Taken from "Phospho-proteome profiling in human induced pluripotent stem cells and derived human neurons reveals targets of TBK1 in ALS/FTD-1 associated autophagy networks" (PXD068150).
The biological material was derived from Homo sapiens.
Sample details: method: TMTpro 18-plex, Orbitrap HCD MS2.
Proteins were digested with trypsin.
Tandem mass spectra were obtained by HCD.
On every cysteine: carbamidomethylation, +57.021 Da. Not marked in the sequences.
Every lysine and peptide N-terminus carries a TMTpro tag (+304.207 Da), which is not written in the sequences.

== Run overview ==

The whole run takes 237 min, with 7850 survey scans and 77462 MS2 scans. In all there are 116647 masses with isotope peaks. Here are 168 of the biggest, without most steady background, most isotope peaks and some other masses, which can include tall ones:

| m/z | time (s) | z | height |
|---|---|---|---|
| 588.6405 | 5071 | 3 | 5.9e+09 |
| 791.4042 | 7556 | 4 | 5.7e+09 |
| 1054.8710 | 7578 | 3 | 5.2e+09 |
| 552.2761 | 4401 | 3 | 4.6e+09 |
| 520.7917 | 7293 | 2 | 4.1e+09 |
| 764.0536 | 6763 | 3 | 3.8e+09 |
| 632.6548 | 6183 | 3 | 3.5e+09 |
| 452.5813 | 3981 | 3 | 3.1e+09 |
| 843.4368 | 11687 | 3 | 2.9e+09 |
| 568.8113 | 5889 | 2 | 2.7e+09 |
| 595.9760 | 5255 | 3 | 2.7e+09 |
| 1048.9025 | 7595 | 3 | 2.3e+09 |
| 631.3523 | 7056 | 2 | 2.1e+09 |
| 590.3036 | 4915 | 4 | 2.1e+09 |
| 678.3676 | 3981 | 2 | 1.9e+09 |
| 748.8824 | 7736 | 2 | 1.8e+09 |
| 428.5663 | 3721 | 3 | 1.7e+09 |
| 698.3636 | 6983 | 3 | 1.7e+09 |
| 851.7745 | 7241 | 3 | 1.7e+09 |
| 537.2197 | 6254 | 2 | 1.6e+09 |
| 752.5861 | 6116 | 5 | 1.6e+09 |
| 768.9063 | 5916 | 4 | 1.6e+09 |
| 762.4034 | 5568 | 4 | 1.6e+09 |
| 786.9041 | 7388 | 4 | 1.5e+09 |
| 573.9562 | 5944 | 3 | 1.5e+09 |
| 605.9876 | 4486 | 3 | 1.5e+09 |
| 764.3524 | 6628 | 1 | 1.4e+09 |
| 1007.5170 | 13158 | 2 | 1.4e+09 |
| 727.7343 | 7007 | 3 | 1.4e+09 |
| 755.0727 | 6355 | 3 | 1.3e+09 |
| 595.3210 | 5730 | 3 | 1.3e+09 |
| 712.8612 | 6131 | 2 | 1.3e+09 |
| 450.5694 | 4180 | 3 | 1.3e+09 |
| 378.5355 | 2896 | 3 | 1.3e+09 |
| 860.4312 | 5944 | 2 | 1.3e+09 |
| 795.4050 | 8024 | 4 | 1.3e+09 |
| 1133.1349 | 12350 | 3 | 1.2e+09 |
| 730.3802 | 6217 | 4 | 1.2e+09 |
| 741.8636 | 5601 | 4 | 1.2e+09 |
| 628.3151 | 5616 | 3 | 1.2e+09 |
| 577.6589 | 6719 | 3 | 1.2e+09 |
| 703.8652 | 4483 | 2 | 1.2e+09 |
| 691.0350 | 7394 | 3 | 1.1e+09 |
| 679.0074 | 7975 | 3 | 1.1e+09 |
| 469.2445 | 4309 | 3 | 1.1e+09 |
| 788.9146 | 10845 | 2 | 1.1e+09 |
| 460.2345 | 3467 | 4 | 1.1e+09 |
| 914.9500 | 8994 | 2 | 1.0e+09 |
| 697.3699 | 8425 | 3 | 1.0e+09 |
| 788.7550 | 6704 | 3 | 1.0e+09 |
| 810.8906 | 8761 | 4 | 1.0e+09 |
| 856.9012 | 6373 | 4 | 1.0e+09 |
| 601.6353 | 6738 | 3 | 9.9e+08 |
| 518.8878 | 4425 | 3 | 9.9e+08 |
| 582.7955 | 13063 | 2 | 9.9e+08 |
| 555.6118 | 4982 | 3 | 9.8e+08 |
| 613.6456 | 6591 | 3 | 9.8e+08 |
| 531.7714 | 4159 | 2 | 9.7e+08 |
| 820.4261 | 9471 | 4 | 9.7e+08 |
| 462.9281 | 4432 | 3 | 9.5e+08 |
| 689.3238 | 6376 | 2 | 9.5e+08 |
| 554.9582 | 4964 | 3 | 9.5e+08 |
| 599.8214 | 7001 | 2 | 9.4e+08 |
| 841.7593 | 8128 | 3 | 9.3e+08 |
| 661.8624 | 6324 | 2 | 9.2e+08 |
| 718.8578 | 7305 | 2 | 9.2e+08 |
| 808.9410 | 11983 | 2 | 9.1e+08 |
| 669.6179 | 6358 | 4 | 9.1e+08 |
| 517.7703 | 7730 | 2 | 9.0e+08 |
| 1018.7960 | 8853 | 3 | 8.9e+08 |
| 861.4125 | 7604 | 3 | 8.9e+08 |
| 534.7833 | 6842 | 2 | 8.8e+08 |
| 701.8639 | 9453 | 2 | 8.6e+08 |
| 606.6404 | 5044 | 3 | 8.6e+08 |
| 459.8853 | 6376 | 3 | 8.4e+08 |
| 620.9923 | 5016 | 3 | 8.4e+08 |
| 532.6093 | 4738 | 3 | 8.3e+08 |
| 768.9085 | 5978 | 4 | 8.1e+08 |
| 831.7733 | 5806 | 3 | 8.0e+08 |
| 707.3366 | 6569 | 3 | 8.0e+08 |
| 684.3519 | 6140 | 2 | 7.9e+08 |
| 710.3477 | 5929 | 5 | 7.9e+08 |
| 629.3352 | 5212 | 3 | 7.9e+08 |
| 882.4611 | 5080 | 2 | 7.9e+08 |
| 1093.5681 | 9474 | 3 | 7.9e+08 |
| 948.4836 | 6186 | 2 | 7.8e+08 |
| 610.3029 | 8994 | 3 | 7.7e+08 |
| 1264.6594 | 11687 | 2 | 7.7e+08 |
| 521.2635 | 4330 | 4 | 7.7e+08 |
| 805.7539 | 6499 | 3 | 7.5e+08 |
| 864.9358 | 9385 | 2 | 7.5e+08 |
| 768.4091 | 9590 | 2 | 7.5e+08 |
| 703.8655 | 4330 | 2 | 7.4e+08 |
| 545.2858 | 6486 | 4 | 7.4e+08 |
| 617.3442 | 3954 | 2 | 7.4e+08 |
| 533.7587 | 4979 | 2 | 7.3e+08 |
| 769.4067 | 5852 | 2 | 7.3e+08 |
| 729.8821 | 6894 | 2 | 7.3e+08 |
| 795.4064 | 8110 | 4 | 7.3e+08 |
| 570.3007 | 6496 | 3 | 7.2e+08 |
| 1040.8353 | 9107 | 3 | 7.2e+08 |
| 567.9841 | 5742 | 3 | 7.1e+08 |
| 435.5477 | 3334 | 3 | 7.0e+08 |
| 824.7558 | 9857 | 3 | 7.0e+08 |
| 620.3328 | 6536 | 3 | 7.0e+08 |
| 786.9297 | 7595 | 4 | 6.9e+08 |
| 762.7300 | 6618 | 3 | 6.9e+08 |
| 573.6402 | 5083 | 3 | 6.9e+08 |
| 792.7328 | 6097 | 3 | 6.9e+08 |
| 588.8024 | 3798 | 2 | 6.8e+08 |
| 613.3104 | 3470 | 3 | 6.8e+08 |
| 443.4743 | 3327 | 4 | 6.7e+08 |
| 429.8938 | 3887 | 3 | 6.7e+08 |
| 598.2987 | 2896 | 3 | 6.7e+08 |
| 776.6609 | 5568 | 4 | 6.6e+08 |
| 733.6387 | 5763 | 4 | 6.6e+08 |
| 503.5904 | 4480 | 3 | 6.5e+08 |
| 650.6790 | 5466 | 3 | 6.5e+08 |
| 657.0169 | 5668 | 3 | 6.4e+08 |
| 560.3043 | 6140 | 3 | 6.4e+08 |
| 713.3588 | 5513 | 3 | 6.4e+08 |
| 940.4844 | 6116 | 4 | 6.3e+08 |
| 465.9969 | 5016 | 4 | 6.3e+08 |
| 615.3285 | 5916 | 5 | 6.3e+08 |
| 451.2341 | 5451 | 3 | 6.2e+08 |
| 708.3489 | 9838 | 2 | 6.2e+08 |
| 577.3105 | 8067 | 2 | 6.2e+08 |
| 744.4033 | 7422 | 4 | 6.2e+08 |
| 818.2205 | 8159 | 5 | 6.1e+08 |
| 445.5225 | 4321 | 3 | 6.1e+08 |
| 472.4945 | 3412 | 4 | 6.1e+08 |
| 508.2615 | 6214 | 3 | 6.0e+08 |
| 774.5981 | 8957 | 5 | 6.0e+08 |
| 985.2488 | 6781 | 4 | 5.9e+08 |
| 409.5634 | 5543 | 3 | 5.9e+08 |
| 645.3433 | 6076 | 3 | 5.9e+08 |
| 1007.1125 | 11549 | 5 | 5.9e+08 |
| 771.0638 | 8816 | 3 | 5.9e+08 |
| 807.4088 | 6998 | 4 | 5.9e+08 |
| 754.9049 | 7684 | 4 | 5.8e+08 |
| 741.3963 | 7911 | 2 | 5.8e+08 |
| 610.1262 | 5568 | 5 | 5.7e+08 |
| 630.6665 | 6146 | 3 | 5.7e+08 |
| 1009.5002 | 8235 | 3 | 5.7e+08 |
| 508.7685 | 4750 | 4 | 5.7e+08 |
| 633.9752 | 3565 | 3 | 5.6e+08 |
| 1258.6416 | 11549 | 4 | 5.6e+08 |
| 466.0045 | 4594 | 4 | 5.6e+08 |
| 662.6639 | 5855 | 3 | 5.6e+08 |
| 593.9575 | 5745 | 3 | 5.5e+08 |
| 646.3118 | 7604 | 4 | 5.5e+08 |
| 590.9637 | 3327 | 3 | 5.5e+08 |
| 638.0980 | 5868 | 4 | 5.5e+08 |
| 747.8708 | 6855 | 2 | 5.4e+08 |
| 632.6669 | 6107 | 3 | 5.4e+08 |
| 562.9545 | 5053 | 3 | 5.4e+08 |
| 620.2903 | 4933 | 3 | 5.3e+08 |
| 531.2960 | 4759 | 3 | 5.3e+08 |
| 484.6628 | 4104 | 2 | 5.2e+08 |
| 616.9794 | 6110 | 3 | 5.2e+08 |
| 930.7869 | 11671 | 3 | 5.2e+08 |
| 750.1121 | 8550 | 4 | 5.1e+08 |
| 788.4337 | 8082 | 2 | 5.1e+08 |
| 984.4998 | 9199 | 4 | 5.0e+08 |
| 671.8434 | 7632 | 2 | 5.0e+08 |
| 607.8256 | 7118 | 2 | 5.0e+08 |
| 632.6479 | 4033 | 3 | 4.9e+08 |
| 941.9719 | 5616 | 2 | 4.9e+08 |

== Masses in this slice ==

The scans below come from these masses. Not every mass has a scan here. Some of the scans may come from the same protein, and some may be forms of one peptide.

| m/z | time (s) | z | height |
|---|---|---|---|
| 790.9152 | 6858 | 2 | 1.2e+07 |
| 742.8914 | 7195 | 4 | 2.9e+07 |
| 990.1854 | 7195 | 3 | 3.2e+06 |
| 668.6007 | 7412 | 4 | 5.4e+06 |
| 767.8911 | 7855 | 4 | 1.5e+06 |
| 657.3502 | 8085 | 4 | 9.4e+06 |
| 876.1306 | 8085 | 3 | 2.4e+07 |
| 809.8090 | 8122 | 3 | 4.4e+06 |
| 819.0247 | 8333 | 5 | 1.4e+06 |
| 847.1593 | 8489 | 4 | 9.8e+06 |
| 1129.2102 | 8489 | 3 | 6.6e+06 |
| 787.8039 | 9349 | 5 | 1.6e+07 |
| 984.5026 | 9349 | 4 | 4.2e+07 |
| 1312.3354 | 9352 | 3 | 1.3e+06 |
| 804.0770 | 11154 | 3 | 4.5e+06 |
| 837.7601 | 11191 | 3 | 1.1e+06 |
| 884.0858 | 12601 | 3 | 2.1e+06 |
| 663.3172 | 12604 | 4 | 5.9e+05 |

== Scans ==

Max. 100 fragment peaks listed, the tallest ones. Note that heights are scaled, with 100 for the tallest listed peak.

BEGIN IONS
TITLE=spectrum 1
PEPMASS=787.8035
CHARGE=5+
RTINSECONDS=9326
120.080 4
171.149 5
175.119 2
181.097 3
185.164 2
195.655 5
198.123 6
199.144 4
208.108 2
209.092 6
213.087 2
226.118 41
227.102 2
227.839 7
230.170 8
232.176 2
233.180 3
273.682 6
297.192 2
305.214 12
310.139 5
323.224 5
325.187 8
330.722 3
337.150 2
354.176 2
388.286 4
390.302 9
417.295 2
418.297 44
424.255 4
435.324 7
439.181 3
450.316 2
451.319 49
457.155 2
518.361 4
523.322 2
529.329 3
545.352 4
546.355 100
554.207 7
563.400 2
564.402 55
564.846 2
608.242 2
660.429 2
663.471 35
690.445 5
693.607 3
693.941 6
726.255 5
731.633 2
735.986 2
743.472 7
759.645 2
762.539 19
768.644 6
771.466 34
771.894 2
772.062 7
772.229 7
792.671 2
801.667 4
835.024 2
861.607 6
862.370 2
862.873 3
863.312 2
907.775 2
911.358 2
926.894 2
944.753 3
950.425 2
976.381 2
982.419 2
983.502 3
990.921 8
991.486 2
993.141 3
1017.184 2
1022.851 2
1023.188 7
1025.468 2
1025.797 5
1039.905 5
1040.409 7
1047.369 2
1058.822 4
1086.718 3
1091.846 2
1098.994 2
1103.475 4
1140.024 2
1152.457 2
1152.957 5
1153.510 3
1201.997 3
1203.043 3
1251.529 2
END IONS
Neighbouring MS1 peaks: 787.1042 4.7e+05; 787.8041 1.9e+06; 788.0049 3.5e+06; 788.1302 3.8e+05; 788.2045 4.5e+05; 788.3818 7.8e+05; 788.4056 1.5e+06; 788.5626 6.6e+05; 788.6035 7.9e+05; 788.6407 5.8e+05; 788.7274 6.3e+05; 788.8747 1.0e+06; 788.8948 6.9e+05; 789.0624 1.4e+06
Best hit: IQPQPPDEDGDHS(+79.97)DKEDEQPQVVVLK [0.90]
Fragment annotation:
ion	m/z
b2	546.355
y2	564.402
y1	451.319
b1	418.297
QP internal	226.118
y3	663.471
b4	771.466
y4	762.539
cleaved tag	305.214
a1	390.302
PQV internal	325.187
PPDED internal	554.207
a4	743.472
QP-CO internal	198.123
y5	861.607
PPD internal	310.139
b21 3+ M+1	1025.797
VV-CO internal	171.149
a2	518.361
VV internal	199.144
PQVV internal	424.255
y7	1086.718
PPDE internal	439.181
b2-NH3	529.329
b19 3+	950.425
b21 3+	1025.468
QPQ internal	354.176
PD internal	213.087
PDED internal	457.155
PQVVV internal	523.322

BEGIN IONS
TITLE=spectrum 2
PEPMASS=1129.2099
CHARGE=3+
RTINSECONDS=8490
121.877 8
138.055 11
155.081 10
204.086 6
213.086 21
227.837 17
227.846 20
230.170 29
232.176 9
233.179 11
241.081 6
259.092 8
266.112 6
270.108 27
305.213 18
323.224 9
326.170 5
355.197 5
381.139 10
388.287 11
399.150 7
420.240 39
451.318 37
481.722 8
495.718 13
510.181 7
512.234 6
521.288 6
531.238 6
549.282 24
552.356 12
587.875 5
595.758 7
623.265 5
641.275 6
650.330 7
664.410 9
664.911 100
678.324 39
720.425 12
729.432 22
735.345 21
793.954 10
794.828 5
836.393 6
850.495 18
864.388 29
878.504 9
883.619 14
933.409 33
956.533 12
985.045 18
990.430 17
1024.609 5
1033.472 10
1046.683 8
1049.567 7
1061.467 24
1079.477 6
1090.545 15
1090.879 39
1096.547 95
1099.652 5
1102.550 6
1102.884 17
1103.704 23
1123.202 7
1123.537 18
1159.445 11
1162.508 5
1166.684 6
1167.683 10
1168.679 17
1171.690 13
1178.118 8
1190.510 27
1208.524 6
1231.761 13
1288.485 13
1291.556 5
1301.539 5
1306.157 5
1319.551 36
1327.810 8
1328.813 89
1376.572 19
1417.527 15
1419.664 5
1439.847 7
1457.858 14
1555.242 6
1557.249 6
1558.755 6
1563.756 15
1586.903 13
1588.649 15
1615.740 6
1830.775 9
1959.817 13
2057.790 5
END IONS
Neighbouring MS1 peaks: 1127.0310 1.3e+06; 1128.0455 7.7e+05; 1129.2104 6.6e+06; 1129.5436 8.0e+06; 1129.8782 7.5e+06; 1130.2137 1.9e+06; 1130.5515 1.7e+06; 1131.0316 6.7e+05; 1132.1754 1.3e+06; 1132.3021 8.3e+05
Best hit: DEEGES(+79.97)GAEEGPDLEEPGAGYKK [0.99]
Fragment annotation:
ion	m/z
y7 2+	664.911
prec-H3PO4 3+	1096.547
y7	1328.813
b1	420.240
b3	678.324
y1	451.318
b10-H3PO4	1319.551
b6-H3PO4	933.409
b5	864.388
GPD internal	270.108
b9-H3PO4	1190.510
b8-H3PO4	1061.467
b2	549.282
y4	1103.704
y8 2+	729.432
b4	735.345
PD internal	213.086
b11-H3PO4	1376.572
prec-NH3 3+	1123.537
cleaved tag	305.213
y10 2+	850.495
y13 2+	985.045
b7-H3PO4	990.430
b13-H3PO4	1588.649
b10	1417.527
y2	883.619
y8	1457.858
b16-H3PO4	1959.817
b9	1288.485
y6	1231.761
y9	1586.903
y12 2+	956.533
y4 2+	552.356
y8-H2O 2+	720.425
b8	1159.445
GP internal	155.081
y9 2+	793.954
PGAGYK internal	878.504
b15-H3PO4	1830.775
y17 2+	1178.118
EE internal	259.092
y3	1046.683
y8-H2O	1439.847
a3	650.330
EGPD internal	399.150
y14 2+	1049.567
prec-H2O 3+	1123.202
a2	521.288
EE-H2O internal	241.081
a5	836.393
y5 2+	587.875
b16	2057.790
PDL internal	326.170

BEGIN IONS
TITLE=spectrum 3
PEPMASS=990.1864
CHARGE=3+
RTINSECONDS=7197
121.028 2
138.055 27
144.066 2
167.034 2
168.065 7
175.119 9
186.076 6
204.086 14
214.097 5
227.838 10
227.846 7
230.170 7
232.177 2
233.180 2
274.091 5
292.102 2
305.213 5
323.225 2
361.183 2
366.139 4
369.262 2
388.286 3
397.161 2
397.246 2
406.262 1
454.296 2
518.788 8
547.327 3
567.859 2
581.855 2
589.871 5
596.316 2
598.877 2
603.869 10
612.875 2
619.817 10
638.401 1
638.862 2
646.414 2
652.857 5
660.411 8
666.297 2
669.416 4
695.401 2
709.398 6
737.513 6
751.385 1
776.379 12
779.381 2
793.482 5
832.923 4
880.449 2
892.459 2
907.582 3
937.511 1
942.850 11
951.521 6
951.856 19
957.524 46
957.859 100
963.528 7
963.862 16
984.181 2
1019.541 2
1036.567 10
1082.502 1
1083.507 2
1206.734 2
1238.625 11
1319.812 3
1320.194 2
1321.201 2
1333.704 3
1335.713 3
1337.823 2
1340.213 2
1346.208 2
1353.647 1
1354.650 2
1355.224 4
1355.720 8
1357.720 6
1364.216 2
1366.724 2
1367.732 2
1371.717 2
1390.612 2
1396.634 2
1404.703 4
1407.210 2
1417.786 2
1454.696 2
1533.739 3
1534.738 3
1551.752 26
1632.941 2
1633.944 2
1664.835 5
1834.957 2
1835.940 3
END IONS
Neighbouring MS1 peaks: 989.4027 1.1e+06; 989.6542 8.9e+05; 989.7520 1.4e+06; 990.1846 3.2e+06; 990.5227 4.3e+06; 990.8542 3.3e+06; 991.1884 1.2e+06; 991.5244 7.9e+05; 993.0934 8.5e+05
Best hit: KTS(+79.97)EGIIPTDSDNEKGER [0.75] / KT(+79.97)SEGIIPTDSDNEKGER [0.20]
Fragment annotation for the leading candidate:
ion	m/z
prec-H3PO4 3+ M+1	957.859
prec-H3PO4 3+	957.524
y11	1551.752
y11 2+	776.379
y8	1238.625
y8 2+	619.817
b6-H3PO4 2+	603.869
y6	1036.567
y1	175.119
y6 2+	518.788
b7-H3PO4 2+	660.411
b7 2+	709.398
b1	737.513
y12	1664.835
b6 2+	652.857
cleaved tag	305.213
y4	793.482
y12 2+	832.923
b7-H3PO4	1319.812
y11-NH3	1534.738
b5-H3PO4 2+	547.327
y11-H2O	1533.739
b3-H3PO4	907.582
y4 2+	397.246
prec-H2O 3+	984.181
b6-H3PO4	1206.734
b7	1417.786
b5 2+	596.316
y6-NH3	1019.541
y3	361.183
y14	1834.957
b10-H3PO4 M+1	1633.944
b1 2+	369.262
y10	1454.696
y9 M+1	1354.650
b3-H3PO4 2+	454.296
b10-H3PO4	1632.941
y9	1353.647

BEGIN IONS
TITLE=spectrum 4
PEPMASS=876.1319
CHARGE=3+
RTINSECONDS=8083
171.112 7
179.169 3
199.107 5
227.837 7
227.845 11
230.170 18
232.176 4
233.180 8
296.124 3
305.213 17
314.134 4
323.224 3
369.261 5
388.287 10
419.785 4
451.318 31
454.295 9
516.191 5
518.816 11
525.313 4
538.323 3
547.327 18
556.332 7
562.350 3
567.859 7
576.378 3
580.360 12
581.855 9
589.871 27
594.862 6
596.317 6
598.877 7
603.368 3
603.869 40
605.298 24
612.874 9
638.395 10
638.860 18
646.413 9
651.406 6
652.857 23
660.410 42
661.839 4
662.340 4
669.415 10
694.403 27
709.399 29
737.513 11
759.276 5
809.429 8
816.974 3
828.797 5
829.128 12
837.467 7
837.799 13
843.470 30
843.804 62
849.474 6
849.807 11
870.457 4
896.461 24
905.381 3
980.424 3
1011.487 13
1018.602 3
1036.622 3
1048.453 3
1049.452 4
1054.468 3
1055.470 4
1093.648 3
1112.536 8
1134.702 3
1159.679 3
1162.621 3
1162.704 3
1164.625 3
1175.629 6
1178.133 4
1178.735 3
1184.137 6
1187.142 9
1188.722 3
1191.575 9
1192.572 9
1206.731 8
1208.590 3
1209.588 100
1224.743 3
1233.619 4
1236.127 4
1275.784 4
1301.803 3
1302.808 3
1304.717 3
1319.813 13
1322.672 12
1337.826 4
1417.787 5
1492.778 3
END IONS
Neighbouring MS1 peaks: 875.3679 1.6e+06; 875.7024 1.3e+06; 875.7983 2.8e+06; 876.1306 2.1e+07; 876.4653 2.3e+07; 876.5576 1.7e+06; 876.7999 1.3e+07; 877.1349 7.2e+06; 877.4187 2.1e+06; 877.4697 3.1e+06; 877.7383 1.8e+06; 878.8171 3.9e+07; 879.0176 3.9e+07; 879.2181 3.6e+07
Best hit: KTS(+79.97)EGIIPTDSDNEK [0.95]
Fragment annotation:
ion	m/z
y8	1209.588
prec-H3PO4 3+ M+1	843.804
b7-H3PO4 2+	660.410
b6-H3PO4 2+	603.869
y1	451.318
prec-H3PO4 3+	843.470
b7 2+	709.399
y3	694.403
y5	896.461
y8 2+	605.298
b6 2+	652.857
b5-H3PO4 2+	547.327
cleaved tag	305.213
b7-H3PO4	1319.813
y6	1011.487
y2	580.360
y9	1322.672
b4-H3PO4 2+	518.816
b1	737.513
b3-H3PO4 2+	454.295
y8-NH3	1192.572
y8-H2O	1191.575
y7	1112.536
y4	809.429
b6-H3PO4	1206.731
GI internal	171.112
b5 2+	596.317
PTDSD internal	516.191
b7	1417.787
PT internal	199.107
b1 2+	369.261
PTD internal	314.134
b2 2+	419.785
y9 2+ M+1	662.340
prec-NH3 3+	870.457
y9 2+	661.839
b10-H3PO4 2+	816.974
b6	1304.717
b4-H3PO4	1036.622
PTD-H2O internal	296.124
y11	1492.778
y2-H2O	562.350
b5-H3PO4	1093.648

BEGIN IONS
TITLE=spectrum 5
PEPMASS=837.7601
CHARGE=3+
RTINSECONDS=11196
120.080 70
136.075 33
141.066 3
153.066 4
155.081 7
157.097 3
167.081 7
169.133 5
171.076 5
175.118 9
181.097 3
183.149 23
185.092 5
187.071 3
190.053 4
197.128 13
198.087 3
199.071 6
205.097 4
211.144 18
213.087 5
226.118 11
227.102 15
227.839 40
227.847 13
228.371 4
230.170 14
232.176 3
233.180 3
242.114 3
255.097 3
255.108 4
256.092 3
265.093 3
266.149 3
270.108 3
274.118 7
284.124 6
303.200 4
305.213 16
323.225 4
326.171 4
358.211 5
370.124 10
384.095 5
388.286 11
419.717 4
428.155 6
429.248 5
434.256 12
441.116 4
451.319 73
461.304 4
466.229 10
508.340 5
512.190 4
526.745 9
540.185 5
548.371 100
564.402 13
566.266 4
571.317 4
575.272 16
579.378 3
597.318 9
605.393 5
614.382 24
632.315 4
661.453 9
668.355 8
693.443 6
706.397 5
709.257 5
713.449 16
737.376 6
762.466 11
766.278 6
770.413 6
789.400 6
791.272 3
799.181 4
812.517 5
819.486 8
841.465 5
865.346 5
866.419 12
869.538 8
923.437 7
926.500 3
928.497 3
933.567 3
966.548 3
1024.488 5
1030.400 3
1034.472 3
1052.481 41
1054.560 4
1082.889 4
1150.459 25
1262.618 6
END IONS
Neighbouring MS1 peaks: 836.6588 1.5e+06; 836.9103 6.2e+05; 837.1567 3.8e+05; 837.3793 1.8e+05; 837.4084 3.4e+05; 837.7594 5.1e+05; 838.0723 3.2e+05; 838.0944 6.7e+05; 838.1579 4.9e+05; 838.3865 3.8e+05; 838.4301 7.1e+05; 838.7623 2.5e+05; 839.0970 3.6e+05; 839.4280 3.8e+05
Best hit: EYAS(+79.97)EGEPLFAGGSAIPK [0.99]
Fragment annotation:
ion	m/z
y2	548.371
y1	451.319
Imm-F	120.080
b7-H3PO4	1052.481
Imm-Y	136.075
b7	1150.459
PL-CO internal	183.149
PL internal	211.144
cleaved tag	305.213
EP internal	227.102
b5-H3PO4	866.419
b1	434.256
b2	597.318
y3	661.453
b3	668.355
b6-H3PO4	923.437
GEP internal	284.124
b4-H3PO4	737.376
b9-H3PO4	1262.618
PLF internal	358.211
PLFA internal	429.248
y7	933.567
EG internal	187.071

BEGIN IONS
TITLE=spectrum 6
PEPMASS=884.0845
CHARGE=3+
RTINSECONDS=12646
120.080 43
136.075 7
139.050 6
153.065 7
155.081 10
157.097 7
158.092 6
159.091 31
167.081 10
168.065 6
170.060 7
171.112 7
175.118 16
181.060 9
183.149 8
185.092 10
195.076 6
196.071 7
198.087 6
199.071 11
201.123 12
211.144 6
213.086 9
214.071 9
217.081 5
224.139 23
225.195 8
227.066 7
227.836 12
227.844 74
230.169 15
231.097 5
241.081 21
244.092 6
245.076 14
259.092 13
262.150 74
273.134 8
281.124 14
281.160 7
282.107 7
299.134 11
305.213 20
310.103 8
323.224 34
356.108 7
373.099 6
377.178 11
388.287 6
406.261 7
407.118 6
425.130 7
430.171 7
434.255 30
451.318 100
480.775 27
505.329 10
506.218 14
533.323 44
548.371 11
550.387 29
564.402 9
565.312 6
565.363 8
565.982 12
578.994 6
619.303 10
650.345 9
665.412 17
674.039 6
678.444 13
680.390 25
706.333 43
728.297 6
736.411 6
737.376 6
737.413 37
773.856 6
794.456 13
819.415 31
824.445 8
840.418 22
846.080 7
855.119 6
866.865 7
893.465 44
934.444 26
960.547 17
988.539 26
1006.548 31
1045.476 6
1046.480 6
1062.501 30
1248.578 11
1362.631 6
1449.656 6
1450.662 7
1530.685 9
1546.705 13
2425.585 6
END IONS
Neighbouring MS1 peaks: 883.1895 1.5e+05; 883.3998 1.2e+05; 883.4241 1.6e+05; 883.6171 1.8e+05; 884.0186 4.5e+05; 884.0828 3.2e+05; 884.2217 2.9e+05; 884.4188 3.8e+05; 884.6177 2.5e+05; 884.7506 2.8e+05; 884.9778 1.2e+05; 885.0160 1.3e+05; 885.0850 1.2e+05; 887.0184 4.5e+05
Best hit: EVFGSS(+79.97)LPSNWQDISLEDSR [0.90] / EVFGS(+79.97)SLPSNWQDISLEDSR [0.05]
Fragment annotation for the leading candidate:
ion	m/z
y2	262.150
b2	533.323
b6-H3PO4	893.465
y6	706.333
Imm-F	120.080
b4	737.413
b7-H3PO4	1006.548
Imm-W	159.091
y7	819.415
y9	1062.501
b1	434.255
y8	934.444
b3	680.390
cleaved tag	305.213
y1	175.118
ED internal	245.076
PSN-H2O internal	281.124
y4	506.218
y13	1546.705
IS internal	201.123
y10	1248.578
PSN internal	299.134
y3	377.178
a2	505.329
PS-H2O internal	167.081
PS internal	185.092
y5	619.303
b5	824.445
LP-CO internal	183.149
ED-H2O internal	227.066
a1	406.261
WQD internal	430.171
y12 M+1	1450.662
PS-CO internal	157.097
y11	1362.631
y9-NH3 M+1	1046.480
QD internal	244.092
y12	1449.656
y9-NH3	1045.476
y1-NH3	158.092
LP internal	211.144
y13 2+	773.856
PSNWQD internal	728.297
ED-CO internal	217.081

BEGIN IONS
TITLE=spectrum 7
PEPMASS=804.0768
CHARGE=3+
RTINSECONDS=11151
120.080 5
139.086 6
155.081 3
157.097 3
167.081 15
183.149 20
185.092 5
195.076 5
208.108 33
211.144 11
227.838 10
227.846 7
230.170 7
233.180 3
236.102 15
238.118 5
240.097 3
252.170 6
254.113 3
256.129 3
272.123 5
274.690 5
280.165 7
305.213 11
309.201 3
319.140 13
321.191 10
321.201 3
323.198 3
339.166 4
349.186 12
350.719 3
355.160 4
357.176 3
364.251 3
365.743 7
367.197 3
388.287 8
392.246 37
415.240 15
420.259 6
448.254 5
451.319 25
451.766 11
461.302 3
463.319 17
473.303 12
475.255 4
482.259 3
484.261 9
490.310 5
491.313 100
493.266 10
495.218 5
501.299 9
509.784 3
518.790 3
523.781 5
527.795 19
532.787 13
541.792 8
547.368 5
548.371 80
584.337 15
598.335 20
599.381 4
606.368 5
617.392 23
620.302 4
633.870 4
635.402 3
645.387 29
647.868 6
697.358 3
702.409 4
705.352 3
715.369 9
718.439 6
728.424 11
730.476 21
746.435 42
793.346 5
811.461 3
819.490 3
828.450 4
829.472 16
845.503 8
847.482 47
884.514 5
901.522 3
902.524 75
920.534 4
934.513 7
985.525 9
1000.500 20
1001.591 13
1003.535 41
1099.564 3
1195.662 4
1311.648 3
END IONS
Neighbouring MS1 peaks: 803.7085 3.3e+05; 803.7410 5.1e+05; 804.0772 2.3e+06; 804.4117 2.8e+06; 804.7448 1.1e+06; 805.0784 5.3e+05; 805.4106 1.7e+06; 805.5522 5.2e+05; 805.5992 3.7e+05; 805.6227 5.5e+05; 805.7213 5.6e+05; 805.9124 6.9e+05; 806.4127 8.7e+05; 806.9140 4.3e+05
Best hit: SVPGTTSS(+79.97)PLVGDIS(+79.97)PK [0.99]
Fragment annotation:
ion	m/z
b2	491.313
y2	548.371
y6-H3PO4	902.524
b6	847.482
b5	746.435
b8-H3PO4	1003.535
b1	392.246
b4	645.387
y1	451.319
y3-H3PO4	617.392
y4-H3PO4	730.476
y6	1000.500
PL-CO internal	183.149
a2	463.319
b6-H2O	829.472
y7-H3PO4	1001.591
y3-H2O 2+	349.186
b2-H2O	473.303
PL internal	211.144
cleaved tag	305.213
b5-H2O	728.424
y6-H3PO4 2+	451.766
y3	715.369
y7-H3PO4 2+	501.299
y5-H3PO4	845.503
y4-H3PO4 2+	365.743
b7	934.513
a5	718.439
y9-H3PO4 2+	606.368
PGT-H2O internal	238.118
y2 2+	274.690
VGD internal	272.123
y4	828.450
PGT internal	256.129
PLVGD internal	482.259
VG internal	157.097
PGTT internal	357.176
PG internal	155.081
y7	1099.564
a1	364.251
y3-H2O	697.358
y3-H3PO4 2+	309.201
a6	819.490
b10	1311.648

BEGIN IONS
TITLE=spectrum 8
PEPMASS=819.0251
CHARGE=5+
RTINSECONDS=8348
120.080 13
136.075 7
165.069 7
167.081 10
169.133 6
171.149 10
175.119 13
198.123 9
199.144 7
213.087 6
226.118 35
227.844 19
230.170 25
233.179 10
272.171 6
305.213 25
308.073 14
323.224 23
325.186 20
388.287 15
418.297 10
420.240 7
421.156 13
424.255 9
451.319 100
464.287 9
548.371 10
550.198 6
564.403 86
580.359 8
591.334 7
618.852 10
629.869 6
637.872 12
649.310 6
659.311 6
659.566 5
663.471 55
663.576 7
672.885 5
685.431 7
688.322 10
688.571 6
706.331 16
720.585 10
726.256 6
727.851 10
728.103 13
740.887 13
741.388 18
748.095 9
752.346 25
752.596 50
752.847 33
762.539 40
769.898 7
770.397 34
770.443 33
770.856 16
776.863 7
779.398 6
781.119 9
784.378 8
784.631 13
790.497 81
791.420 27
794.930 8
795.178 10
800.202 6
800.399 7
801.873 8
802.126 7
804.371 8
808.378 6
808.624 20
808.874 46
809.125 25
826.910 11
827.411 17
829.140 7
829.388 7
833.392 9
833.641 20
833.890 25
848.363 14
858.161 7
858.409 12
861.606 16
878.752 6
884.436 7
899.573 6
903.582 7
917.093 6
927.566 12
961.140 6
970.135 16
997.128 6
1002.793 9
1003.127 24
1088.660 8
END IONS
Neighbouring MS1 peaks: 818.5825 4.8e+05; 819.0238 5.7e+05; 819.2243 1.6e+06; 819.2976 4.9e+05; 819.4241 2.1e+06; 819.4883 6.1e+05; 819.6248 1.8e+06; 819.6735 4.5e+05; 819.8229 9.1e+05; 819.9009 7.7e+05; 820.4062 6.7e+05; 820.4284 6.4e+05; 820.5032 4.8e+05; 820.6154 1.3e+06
Compared with scan 1, the neutral mass is about 156.11 Da heavier. Shared peaks include that scan's y1, y2, y3, y4 and y5. Moved by the same mass: that scan's b4 to 927.566 (b5 here).
Best hit: RIQPQPPDEDGDHS(+79.97)DKEDEQPQVVVLK [0.90]
Fragment annotation:
ion	m/z
y1	451.319
y2	564.403
y3	663.471
y4	762.539
cleaved tag	305.213
PQV internal	325.186
b10 2+ M+1	741.388
b12 2+ M+1	827.411
y5	861.606
b10 2+	740.887
b5	927.566
b12 2+	826.910
b8 2+	618.852
PQVV internal	424.255
b5 2+	464.287
b3-NH3	685.431
a5	899.573

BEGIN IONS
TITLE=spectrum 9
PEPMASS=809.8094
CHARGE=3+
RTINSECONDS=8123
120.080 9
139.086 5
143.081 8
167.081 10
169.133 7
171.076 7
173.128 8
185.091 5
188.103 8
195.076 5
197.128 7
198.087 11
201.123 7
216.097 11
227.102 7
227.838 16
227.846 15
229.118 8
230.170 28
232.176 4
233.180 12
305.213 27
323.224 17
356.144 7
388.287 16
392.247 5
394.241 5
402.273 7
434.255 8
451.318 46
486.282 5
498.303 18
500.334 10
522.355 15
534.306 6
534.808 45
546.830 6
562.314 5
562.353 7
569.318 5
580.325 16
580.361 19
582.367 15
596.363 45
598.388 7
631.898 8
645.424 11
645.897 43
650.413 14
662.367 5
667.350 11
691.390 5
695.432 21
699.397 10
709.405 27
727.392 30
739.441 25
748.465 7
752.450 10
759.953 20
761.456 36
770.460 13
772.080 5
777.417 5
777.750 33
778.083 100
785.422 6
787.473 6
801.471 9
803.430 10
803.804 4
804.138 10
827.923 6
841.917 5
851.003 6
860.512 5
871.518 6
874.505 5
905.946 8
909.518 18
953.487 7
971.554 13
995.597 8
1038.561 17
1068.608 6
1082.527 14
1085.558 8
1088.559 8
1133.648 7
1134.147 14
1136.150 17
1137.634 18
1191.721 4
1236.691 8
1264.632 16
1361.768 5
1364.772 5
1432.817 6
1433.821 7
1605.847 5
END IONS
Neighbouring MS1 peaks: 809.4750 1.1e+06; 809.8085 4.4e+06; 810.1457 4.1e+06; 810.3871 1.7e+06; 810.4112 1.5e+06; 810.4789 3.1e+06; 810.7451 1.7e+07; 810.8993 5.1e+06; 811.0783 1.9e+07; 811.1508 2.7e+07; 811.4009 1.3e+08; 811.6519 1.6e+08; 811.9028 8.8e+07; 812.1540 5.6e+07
Best hit: EKEPVVVETVEEK [0.99]
Fragment annotation:
ion	m/z
y1	451.318
b5 2+	596.363
b6 2+	645.897
y3	709.405
cleaved tag	305.213
b7 2+	695.432
b8 2+	759.953
y2	580.361
b3 2+	498.303
y7	1137.634
y5	909.518
y6	1038.561
prec-NH3 3+	804.138
b9-H2O 2+	801.471
b1	434.255
b3	995.597
y8	1236.691
y10 M+1	1433.821
y2-H2O	562.353
y10	1432.817
b4 2+	546.830
b10-H2O 2+	851.003
y7 2+	569.318
y3-H2O	691.390
prec-H2O 3+	803.804
b5	1191.721

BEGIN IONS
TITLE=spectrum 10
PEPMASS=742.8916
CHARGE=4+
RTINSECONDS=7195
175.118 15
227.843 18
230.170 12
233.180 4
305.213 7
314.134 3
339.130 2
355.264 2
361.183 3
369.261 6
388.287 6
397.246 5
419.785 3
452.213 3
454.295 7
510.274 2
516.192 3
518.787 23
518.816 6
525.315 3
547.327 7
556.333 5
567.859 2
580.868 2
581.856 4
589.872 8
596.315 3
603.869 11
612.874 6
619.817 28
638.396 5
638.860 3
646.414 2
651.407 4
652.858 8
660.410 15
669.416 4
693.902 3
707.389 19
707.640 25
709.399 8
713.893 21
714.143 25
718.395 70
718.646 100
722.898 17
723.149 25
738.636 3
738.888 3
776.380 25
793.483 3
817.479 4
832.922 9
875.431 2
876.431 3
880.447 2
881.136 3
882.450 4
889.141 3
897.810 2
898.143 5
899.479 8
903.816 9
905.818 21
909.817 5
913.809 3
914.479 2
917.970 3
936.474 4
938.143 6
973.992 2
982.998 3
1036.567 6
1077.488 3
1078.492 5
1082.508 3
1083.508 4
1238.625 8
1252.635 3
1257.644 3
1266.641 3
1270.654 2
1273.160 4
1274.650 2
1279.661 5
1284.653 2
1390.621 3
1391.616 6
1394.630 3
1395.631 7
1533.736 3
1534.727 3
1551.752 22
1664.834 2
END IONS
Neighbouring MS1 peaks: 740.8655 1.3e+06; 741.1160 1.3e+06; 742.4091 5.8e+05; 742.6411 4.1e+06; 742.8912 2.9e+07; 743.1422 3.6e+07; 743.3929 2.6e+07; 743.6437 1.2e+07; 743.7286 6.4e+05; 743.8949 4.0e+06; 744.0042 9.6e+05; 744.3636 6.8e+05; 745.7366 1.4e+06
Relative to scan 4, the neutral mass is about 342.16 Da heavier. The peaks in common include scan 4's b1 2+, b2 2+, b5 2+, b6 2+ and b7 2+. Shifted by that mass, divided by the ion's charge: that scan's y1 to 793.483 (y4 here), y3 to 1036.567 (y6 here), y5 to 1238.625 (y8 here), y8 to 1551.752 (y11 here), y8 2+ to 776.380 (y11 2+ here).
Best hit: KTS(+79.97)EGIIPTDSDNEKGER [0.90] / KT(+79.97)SEGIIPTDSDNEKGER [0.10]
Fragment annotation for the leading candidate:
ion	m/z
prec-H3PO4 4+ M+1	718.646
prec-H3PO4 4+	718.395
y8 2+	619.817
y11 2+	776.380
y6 2+	518.787
y11	1551.752
y1	175.118
b7-H3PO4 2+	660.410
b6-H3PO4 2+	603.869
y12 2+	832.922
y8	1238.625
b6 2+	652.858
b7 2+	709.399
b3-H3PO4 2+	454.295
cleaved tag	305.213
b5-H3PO4 2+	547.327
b1 2+	369.261
y6	1036.567
b4-H3PO4 2+	518.816
y4 2+	397.246
prec-NH3 4+ M+1	738.888
y11-NH3	1534.727
y14 2+	917.970
prec-NH3 4+	738.636
y3	361.183
PTDSD internal	516.192
b5 2+	596.315
b16 3+	889.141
y11-H2O	1533.736
b2 2+	419.785
PTD internal	314.134
y4	793.483
y12	1664.834
y15-NH3 2+	973.992
y6-NH3 2+	510.274

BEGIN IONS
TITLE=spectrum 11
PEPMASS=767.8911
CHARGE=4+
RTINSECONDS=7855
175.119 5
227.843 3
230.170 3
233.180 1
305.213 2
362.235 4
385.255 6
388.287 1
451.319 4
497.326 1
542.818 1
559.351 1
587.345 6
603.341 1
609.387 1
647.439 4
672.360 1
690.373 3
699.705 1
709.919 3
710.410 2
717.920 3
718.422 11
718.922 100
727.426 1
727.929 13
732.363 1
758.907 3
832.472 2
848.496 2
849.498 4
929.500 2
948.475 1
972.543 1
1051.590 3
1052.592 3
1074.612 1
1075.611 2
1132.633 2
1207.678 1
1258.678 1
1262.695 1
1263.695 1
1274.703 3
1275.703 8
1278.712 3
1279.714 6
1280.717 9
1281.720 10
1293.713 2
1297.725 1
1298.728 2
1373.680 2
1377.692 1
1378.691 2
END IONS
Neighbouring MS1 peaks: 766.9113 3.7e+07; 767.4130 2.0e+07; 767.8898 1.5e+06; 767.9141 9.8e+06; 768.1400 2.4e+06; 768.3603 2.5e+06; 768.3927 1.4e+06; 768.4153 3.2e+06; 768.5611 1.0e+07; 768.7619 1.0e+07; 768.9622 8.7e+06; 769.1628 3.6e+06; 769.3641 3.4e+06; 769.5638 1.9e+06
Best hit: TQSS(+79.97)PAAPGGM(+15.99)KS(+79.97)PPDQPVK [0.55] / TQS(+79.97)SPAAPGGM(+15.99)KS(+79.97)PPDQPVK [0.25] / T(+79.97)QSSPAAPGGM(+15.99)KS(+79.97)PPDQPVK [0.10]
Fragment annotation for the leading candidate:
ion	m/z
y1	451.319
y3	647.439
b4-H3PO4	690.373
cleaved tag	305.213
b7-H3PO4	929.500
b3-H2O	603.341
y7 2+	542.818
y13-H3PO4 2+	972.543

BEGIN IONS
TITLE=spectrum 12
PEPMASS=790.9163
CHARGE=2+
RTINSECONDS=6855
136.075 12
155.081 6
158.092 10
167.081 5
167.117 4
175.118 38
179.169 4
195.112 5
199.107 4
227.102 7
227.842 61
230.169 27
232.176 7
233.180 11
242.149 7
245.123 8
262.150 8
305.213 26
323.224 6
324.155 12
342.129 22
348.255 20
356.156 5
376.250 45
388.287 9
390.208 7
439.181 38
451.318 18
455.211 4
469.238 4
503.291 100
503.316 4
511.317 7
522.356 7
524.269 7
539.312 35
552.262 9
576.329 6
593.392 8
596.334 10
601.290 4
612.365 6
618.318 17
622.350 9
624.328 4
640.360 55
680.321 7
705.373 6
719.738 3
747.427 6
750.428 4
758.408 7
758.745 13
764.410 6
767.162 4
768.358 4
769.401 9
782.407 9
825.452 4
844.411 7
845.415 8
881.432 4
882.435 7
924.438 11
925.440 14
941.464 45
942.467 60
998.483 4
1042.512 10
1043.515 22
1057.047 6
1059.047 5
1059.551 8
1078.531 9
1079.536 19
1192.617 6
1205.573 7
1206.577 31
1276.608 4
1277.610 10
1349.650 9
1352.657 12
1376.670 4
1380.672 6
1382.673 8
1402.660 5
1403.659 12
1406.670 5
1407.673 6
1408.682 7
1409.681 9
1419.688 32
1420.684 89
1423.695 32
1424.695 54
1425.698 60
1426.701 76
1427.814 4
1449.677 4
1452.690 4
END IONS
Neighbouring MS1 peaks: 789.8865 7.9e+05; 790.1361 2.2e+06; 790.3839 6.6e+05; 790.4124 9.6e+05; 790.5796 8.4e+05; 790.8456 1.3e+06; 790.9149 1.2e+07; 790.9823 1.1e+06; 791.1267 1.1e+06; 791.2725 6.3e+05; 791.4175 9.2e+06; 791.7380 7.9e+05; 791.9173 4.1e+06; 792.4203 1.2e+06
Best hit: AYTPPEDLQSR [0.99]
Fragment annotation:
ion	m/z
y4	503.291
b3	640.360
y8	941.464
b1	376.250
y1	175.118
PPED internal	439.181
b2	539.312
cleaved tag	305.213
PED internal	342.129
a1	348.255
y5	618.318
PPE internal	324.155
Imm-Y	136.075
y8-NH3	924.438
y1-NH3	158.092
y9	1042.512
PPEDL internal	552.262
b3-H2O	622.350
b7	1078.531
y2-NH3	245.123
y2	262.150
y7 M+1	845.415
PPEDLQ internal	680.321
y7	844.411
y3	390.208
y10	1205.573
a2	511.317
a3	612.365
y5-NH3	601.290
PEDL internal	455.211

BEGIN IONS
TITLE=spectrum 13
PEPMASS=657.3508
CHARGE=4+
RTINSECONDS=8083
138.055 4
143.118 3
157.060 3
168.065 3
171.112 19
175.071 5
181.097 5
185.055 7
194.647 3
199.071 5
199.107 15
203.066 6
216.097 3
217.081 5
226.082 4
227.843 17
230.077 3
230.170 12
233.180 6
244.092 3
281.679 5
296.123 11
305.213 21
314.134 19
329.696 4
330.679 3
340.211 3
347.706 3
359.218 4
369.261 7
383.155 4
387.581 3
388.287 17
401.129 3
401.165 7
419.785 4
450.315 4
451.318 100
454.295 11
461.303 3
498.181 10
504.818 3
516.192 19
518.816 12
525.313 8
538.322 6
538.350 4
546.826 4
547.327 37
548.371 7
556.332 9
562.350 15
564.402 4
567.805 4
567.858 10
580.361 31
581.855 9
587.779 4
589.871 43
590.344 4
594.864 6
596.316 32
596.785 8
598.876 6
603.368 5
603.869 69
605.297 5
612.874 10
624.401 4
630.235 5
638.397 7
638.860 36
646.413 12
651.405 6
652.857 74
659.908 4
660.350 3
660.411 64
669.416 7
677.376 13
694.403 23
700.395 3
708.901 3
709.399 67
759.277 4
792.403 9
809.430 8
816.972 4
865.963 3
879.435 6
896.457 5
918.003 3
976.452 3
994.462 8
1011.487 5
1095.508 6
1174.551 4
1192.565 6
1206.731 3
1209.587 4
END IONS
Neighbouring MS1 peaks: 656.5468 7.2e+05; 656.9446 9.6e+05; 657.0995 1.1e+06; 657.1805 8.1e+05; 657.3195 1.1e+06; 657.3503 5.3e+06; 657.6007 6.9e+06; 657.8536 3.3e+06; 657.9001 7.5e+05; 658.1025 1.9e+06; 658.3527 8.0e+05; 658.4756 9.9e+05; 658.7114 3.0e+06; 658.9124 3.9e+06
Same neutral mass as scan 4, in a different charge state and at about the same time. The peaks in common include that scan's y1, y2, y3, y4, y5, y6, y8 and y8 2+.
Best hit: KTS(+79.97)EGIIPTDSDNEK [0.90] / KT(+79.97)SEGIIPTDSDNEK [0.10]
Fragment annotation for the leading candidate:
ion	m/z
y1	451.318
b6 2+	652.857
b6-H3PO4 2+	603.869
b7 2+	709.399
b7-H3PO4 2+	660.411
b5-H3PO4 2+	547.327
b5 2+	596.316
y2	580.361
y3	694.403
cleaved tag	305.213
PTD internal	314.134
PTDSD internal	516.192
GI internal	171.112
PT internal	199.107
y2-H2O	562.350
y3-NH3	677.376
b4-H3PO4 2+	518.816
b3-H3PO4 2+	454.295
PTD-H2O internal	296.123
y4-NH3	792.403
y6-NH3	994.462
y8-NH3 2+	596.785
y4	809.430
b1 2+	369.261
PTDS internal	401.165
DS-H2O internal	185.055
y8-NH3	1192.565
DS internal	203.066
y5-NH3	879.435
y7-NH3	1095.508
PTDSDN internal	630.235
PT-H2O internal	181.097
y8 2+	605.297
y5	896.457
DS-CO internal	175.071
TD-H2O internal	199.071
y6	1011.487
TD internal	217.081
y2-H2O 2+	281.679
y8	1209.587
b10-H3PO4 2+	816.972
NE-H2O internal	226.082
b2 2+	419.785
b4 2+	567.805
NE-CO internal	216.097
b12-H3PO4 2+	918.003
GI-CO internal	143.118
b10 2+	865.963
DN internal	230.077
b6-H3PO4	1206.731
b7-H2O 2+	700.395
y3 2+	347.706
NE internal	244.092

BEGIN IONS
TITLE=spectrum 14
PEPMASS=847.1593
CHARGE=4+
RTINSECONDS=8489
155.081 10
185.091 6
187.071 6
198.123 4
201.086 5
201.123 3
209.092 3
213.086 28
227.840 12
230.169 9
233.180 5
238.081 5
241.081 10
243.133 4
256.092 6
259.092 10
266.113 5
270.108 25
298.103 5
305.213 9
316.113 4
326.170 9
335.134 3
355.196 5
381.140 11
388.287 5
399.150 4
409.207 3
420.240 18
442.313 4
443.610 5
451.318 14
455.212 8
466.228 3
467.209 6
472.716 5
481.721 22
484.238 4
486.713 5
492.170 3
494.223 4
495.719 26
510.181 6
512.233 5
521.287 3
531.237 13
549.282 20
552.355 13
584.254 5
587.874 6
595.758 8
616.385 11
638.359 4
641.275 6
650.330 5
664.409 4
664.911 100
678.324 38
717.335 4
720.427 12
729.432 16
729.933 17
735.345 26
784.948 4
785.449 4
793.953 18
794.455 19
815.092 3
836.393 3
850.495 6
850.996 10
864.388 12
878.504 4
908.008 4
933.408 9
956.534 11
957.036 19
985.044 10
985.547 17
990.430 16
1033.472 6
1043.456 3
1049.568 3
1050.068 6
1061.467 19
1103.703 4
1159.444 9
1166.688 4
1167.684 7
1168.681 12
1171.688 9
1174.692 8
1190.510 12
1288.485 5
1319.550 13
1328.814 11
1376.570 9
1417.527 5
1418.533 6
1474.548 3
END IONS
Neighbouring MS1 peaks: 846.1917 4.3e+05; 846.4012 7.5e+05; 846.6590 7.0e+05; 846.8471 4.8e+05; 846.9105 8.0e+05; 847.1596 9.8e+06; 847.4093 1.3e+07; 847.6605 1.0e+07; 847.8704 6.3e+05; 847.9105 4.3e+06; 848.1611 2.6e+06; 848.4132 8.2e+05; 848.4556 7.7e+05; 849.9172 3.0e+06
The same neutral mass as scan 2, at another charge and at about the same time. Recurring here: scan 2's y7, y7 2+, y8 2+, y9 2+, y10 2+, y12 2+, y13 2+ and y14 2+.
Best hit: DEEGES(+79.97)GAEEGPDLEEPGAGYKK [0.99]
Fragment annotation:
ion	m/z
y7 2+	664.911
b3	678.324
PD internal	213.086
b4	735.345
GPD internal	270.108
b2	549.282
b8-H3PO4	1061.467
y9 2+ M+1	794.455
y12 2+ M+1	957.036
b1	420.240
y9 2+	793.953
y13 2+ M+1	985.547
y8 2+ M+1	729.933
y8 2+	729.432
b7-H3PO4	990.430
y1	451.318
b10-H3PO4	1319.550
y4 2+	552.355
b9-H3PO4	1190.510
b5	864.388
y8-H2O 2+	720.427
y7	1328.814
y12 2+	956.534
y6 2+	616.385
EE internal	259.092
y13 2+	985.044
EE-H2O internal	241.081
y10 2+ M+1	850.996
GP internal	155.081
b11-H3PO4	1376.570
b8	1159.444
cleaved tag	305.213
b6-H3PO4	933.408
PDL internal	326.170
PDLE internal	455.212
EG internal	187.071
y14 2+ M+1	1050.068
PD-CO internal	185.091
y10 2+	850.495
b10 M+1	1418.533
y5 2+	587.874
b9	1288.485
y7 3+	443.610
EEG-H2O internal	298.103
a3	650.330
PDLEE internal	584.254
b10	1417.527
AE internal	201.086
EGPD internal	399.150
PGAGYK internal	878.504
y2 2+	442.313
b4-H2O	717.335
y9-H2O 2+ M+1	785.449
EEG internal	316.113
y9-H2O 2+	784.948
LE internal	243.133
y4	1103.703
y11 2+	908.008
a2	521.287
b11	1474.548
y14 2+	1049.568
a5	836.393

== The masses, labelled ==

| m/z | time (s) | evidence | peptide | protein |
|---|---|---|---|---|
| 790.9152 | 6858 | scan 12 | AYTPPEDLQSR | MRPL50 |
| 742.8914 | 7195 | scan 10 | KTS(+79.97)EGIIPTDSDNEKGER (site uncertain) | PREX2 |
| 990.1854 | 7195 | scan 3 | KTS(+79.97)EGIIPTDSDNEKGER (site uncertain) | PREX2 |
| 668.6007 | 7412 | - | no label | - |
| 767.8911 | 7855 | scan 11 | TQSS(+79.97)PAAPGGM(+15.99)KS(+79.97)PPDQPVK (site uncertain) | HDAC5 |
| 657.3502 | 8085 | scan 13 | KTS(+79.97)EGIIPTDSDNEK (site uncertain) | PREX2 |
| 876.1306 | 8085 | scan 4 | KTS(+79.97)EGIIPTDSDNEK | PREX2 |
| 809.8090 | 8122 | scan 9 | EKEPVVVETVEEK | MRPL50 |
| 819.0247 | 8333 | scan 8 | RIQPQPPDEDGDHS(+79.97)DKEDEQPQVVVLK | KIAA1143 |
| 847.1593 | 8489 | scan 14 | DEEGES(+79.97)GAEEGPDLEEPGAGYKK | HDAC5 |
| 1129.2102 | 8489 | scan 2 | DEEGES(+79.97)GAEEGPDLEEPGAGYKK | HDAC5 |
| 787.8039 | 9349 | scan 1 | IQPQPPDEDGDHS(+79.97)DKEDEQPQVVVLK | KIAA1143 |
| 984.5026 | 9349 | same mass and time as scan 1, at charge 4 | IQPQPPDEDGDHS(+79.97)DKEDEQPQVVVLK | KIAA1143 |
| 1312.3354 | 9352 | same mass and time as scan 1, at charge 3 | IQPQPPDEDGDHS(+79.97)DKEDEQPQVVVLK | KIAA1143 |
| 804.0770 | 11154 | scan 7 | SVPGTTSS(+79.97)PLVGDIS(+79.97)PK | SCML2 |
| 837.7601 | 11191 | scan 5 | EYAS(+79.97)EGEPLFAGGSAIPK | SCML2 |
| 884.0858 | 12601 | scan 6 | EVFGSS(+79.97)LPSNWQDISLEDSR (site uncertain) | MRPL50 |
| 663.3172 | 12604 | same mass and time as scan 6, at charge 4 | EVFGSS(+79.97)LPSNWQDISLEDSR (site uncertain) | MRPL50 |

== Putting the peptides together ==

- Scans 1 and 8: 2 peptides of Uncharacterized protein KIAA1143 (KIAA1143, Q96AT1). These scans cover residues 37-63 of its 154 residues.
- Scans 2, 11 and 14: 2 peptides of Histone deacetylase 5 (HDAC5, Q9UQL6). These scans cover residues 606-628 and 659-678 of its 1122 residues.
- Scans 3, 4, 10 and 13: 2 peptides of Phosphatidylinositol 3,4,5-trisphosphate-dependent Rac exchanger 2 protein (PREX2, Q70Z35). These scans cover residues 1063-1080 of its 1606 residues.
- Scans 5 and 7: 2 peptides of Sex comb on midleg-like protein 2 (SCML2, Q9UQR0). These scans cover residues 519-536 and 576-592 of its 700 residues.
- Scans 6, 9 and 12: 3 peptides of Large ribosomal subunit protein mL50 (MRPL50, Q8N5N7). These scans cover residues 33-45, 59-69 and 76-95 of its 158 residues.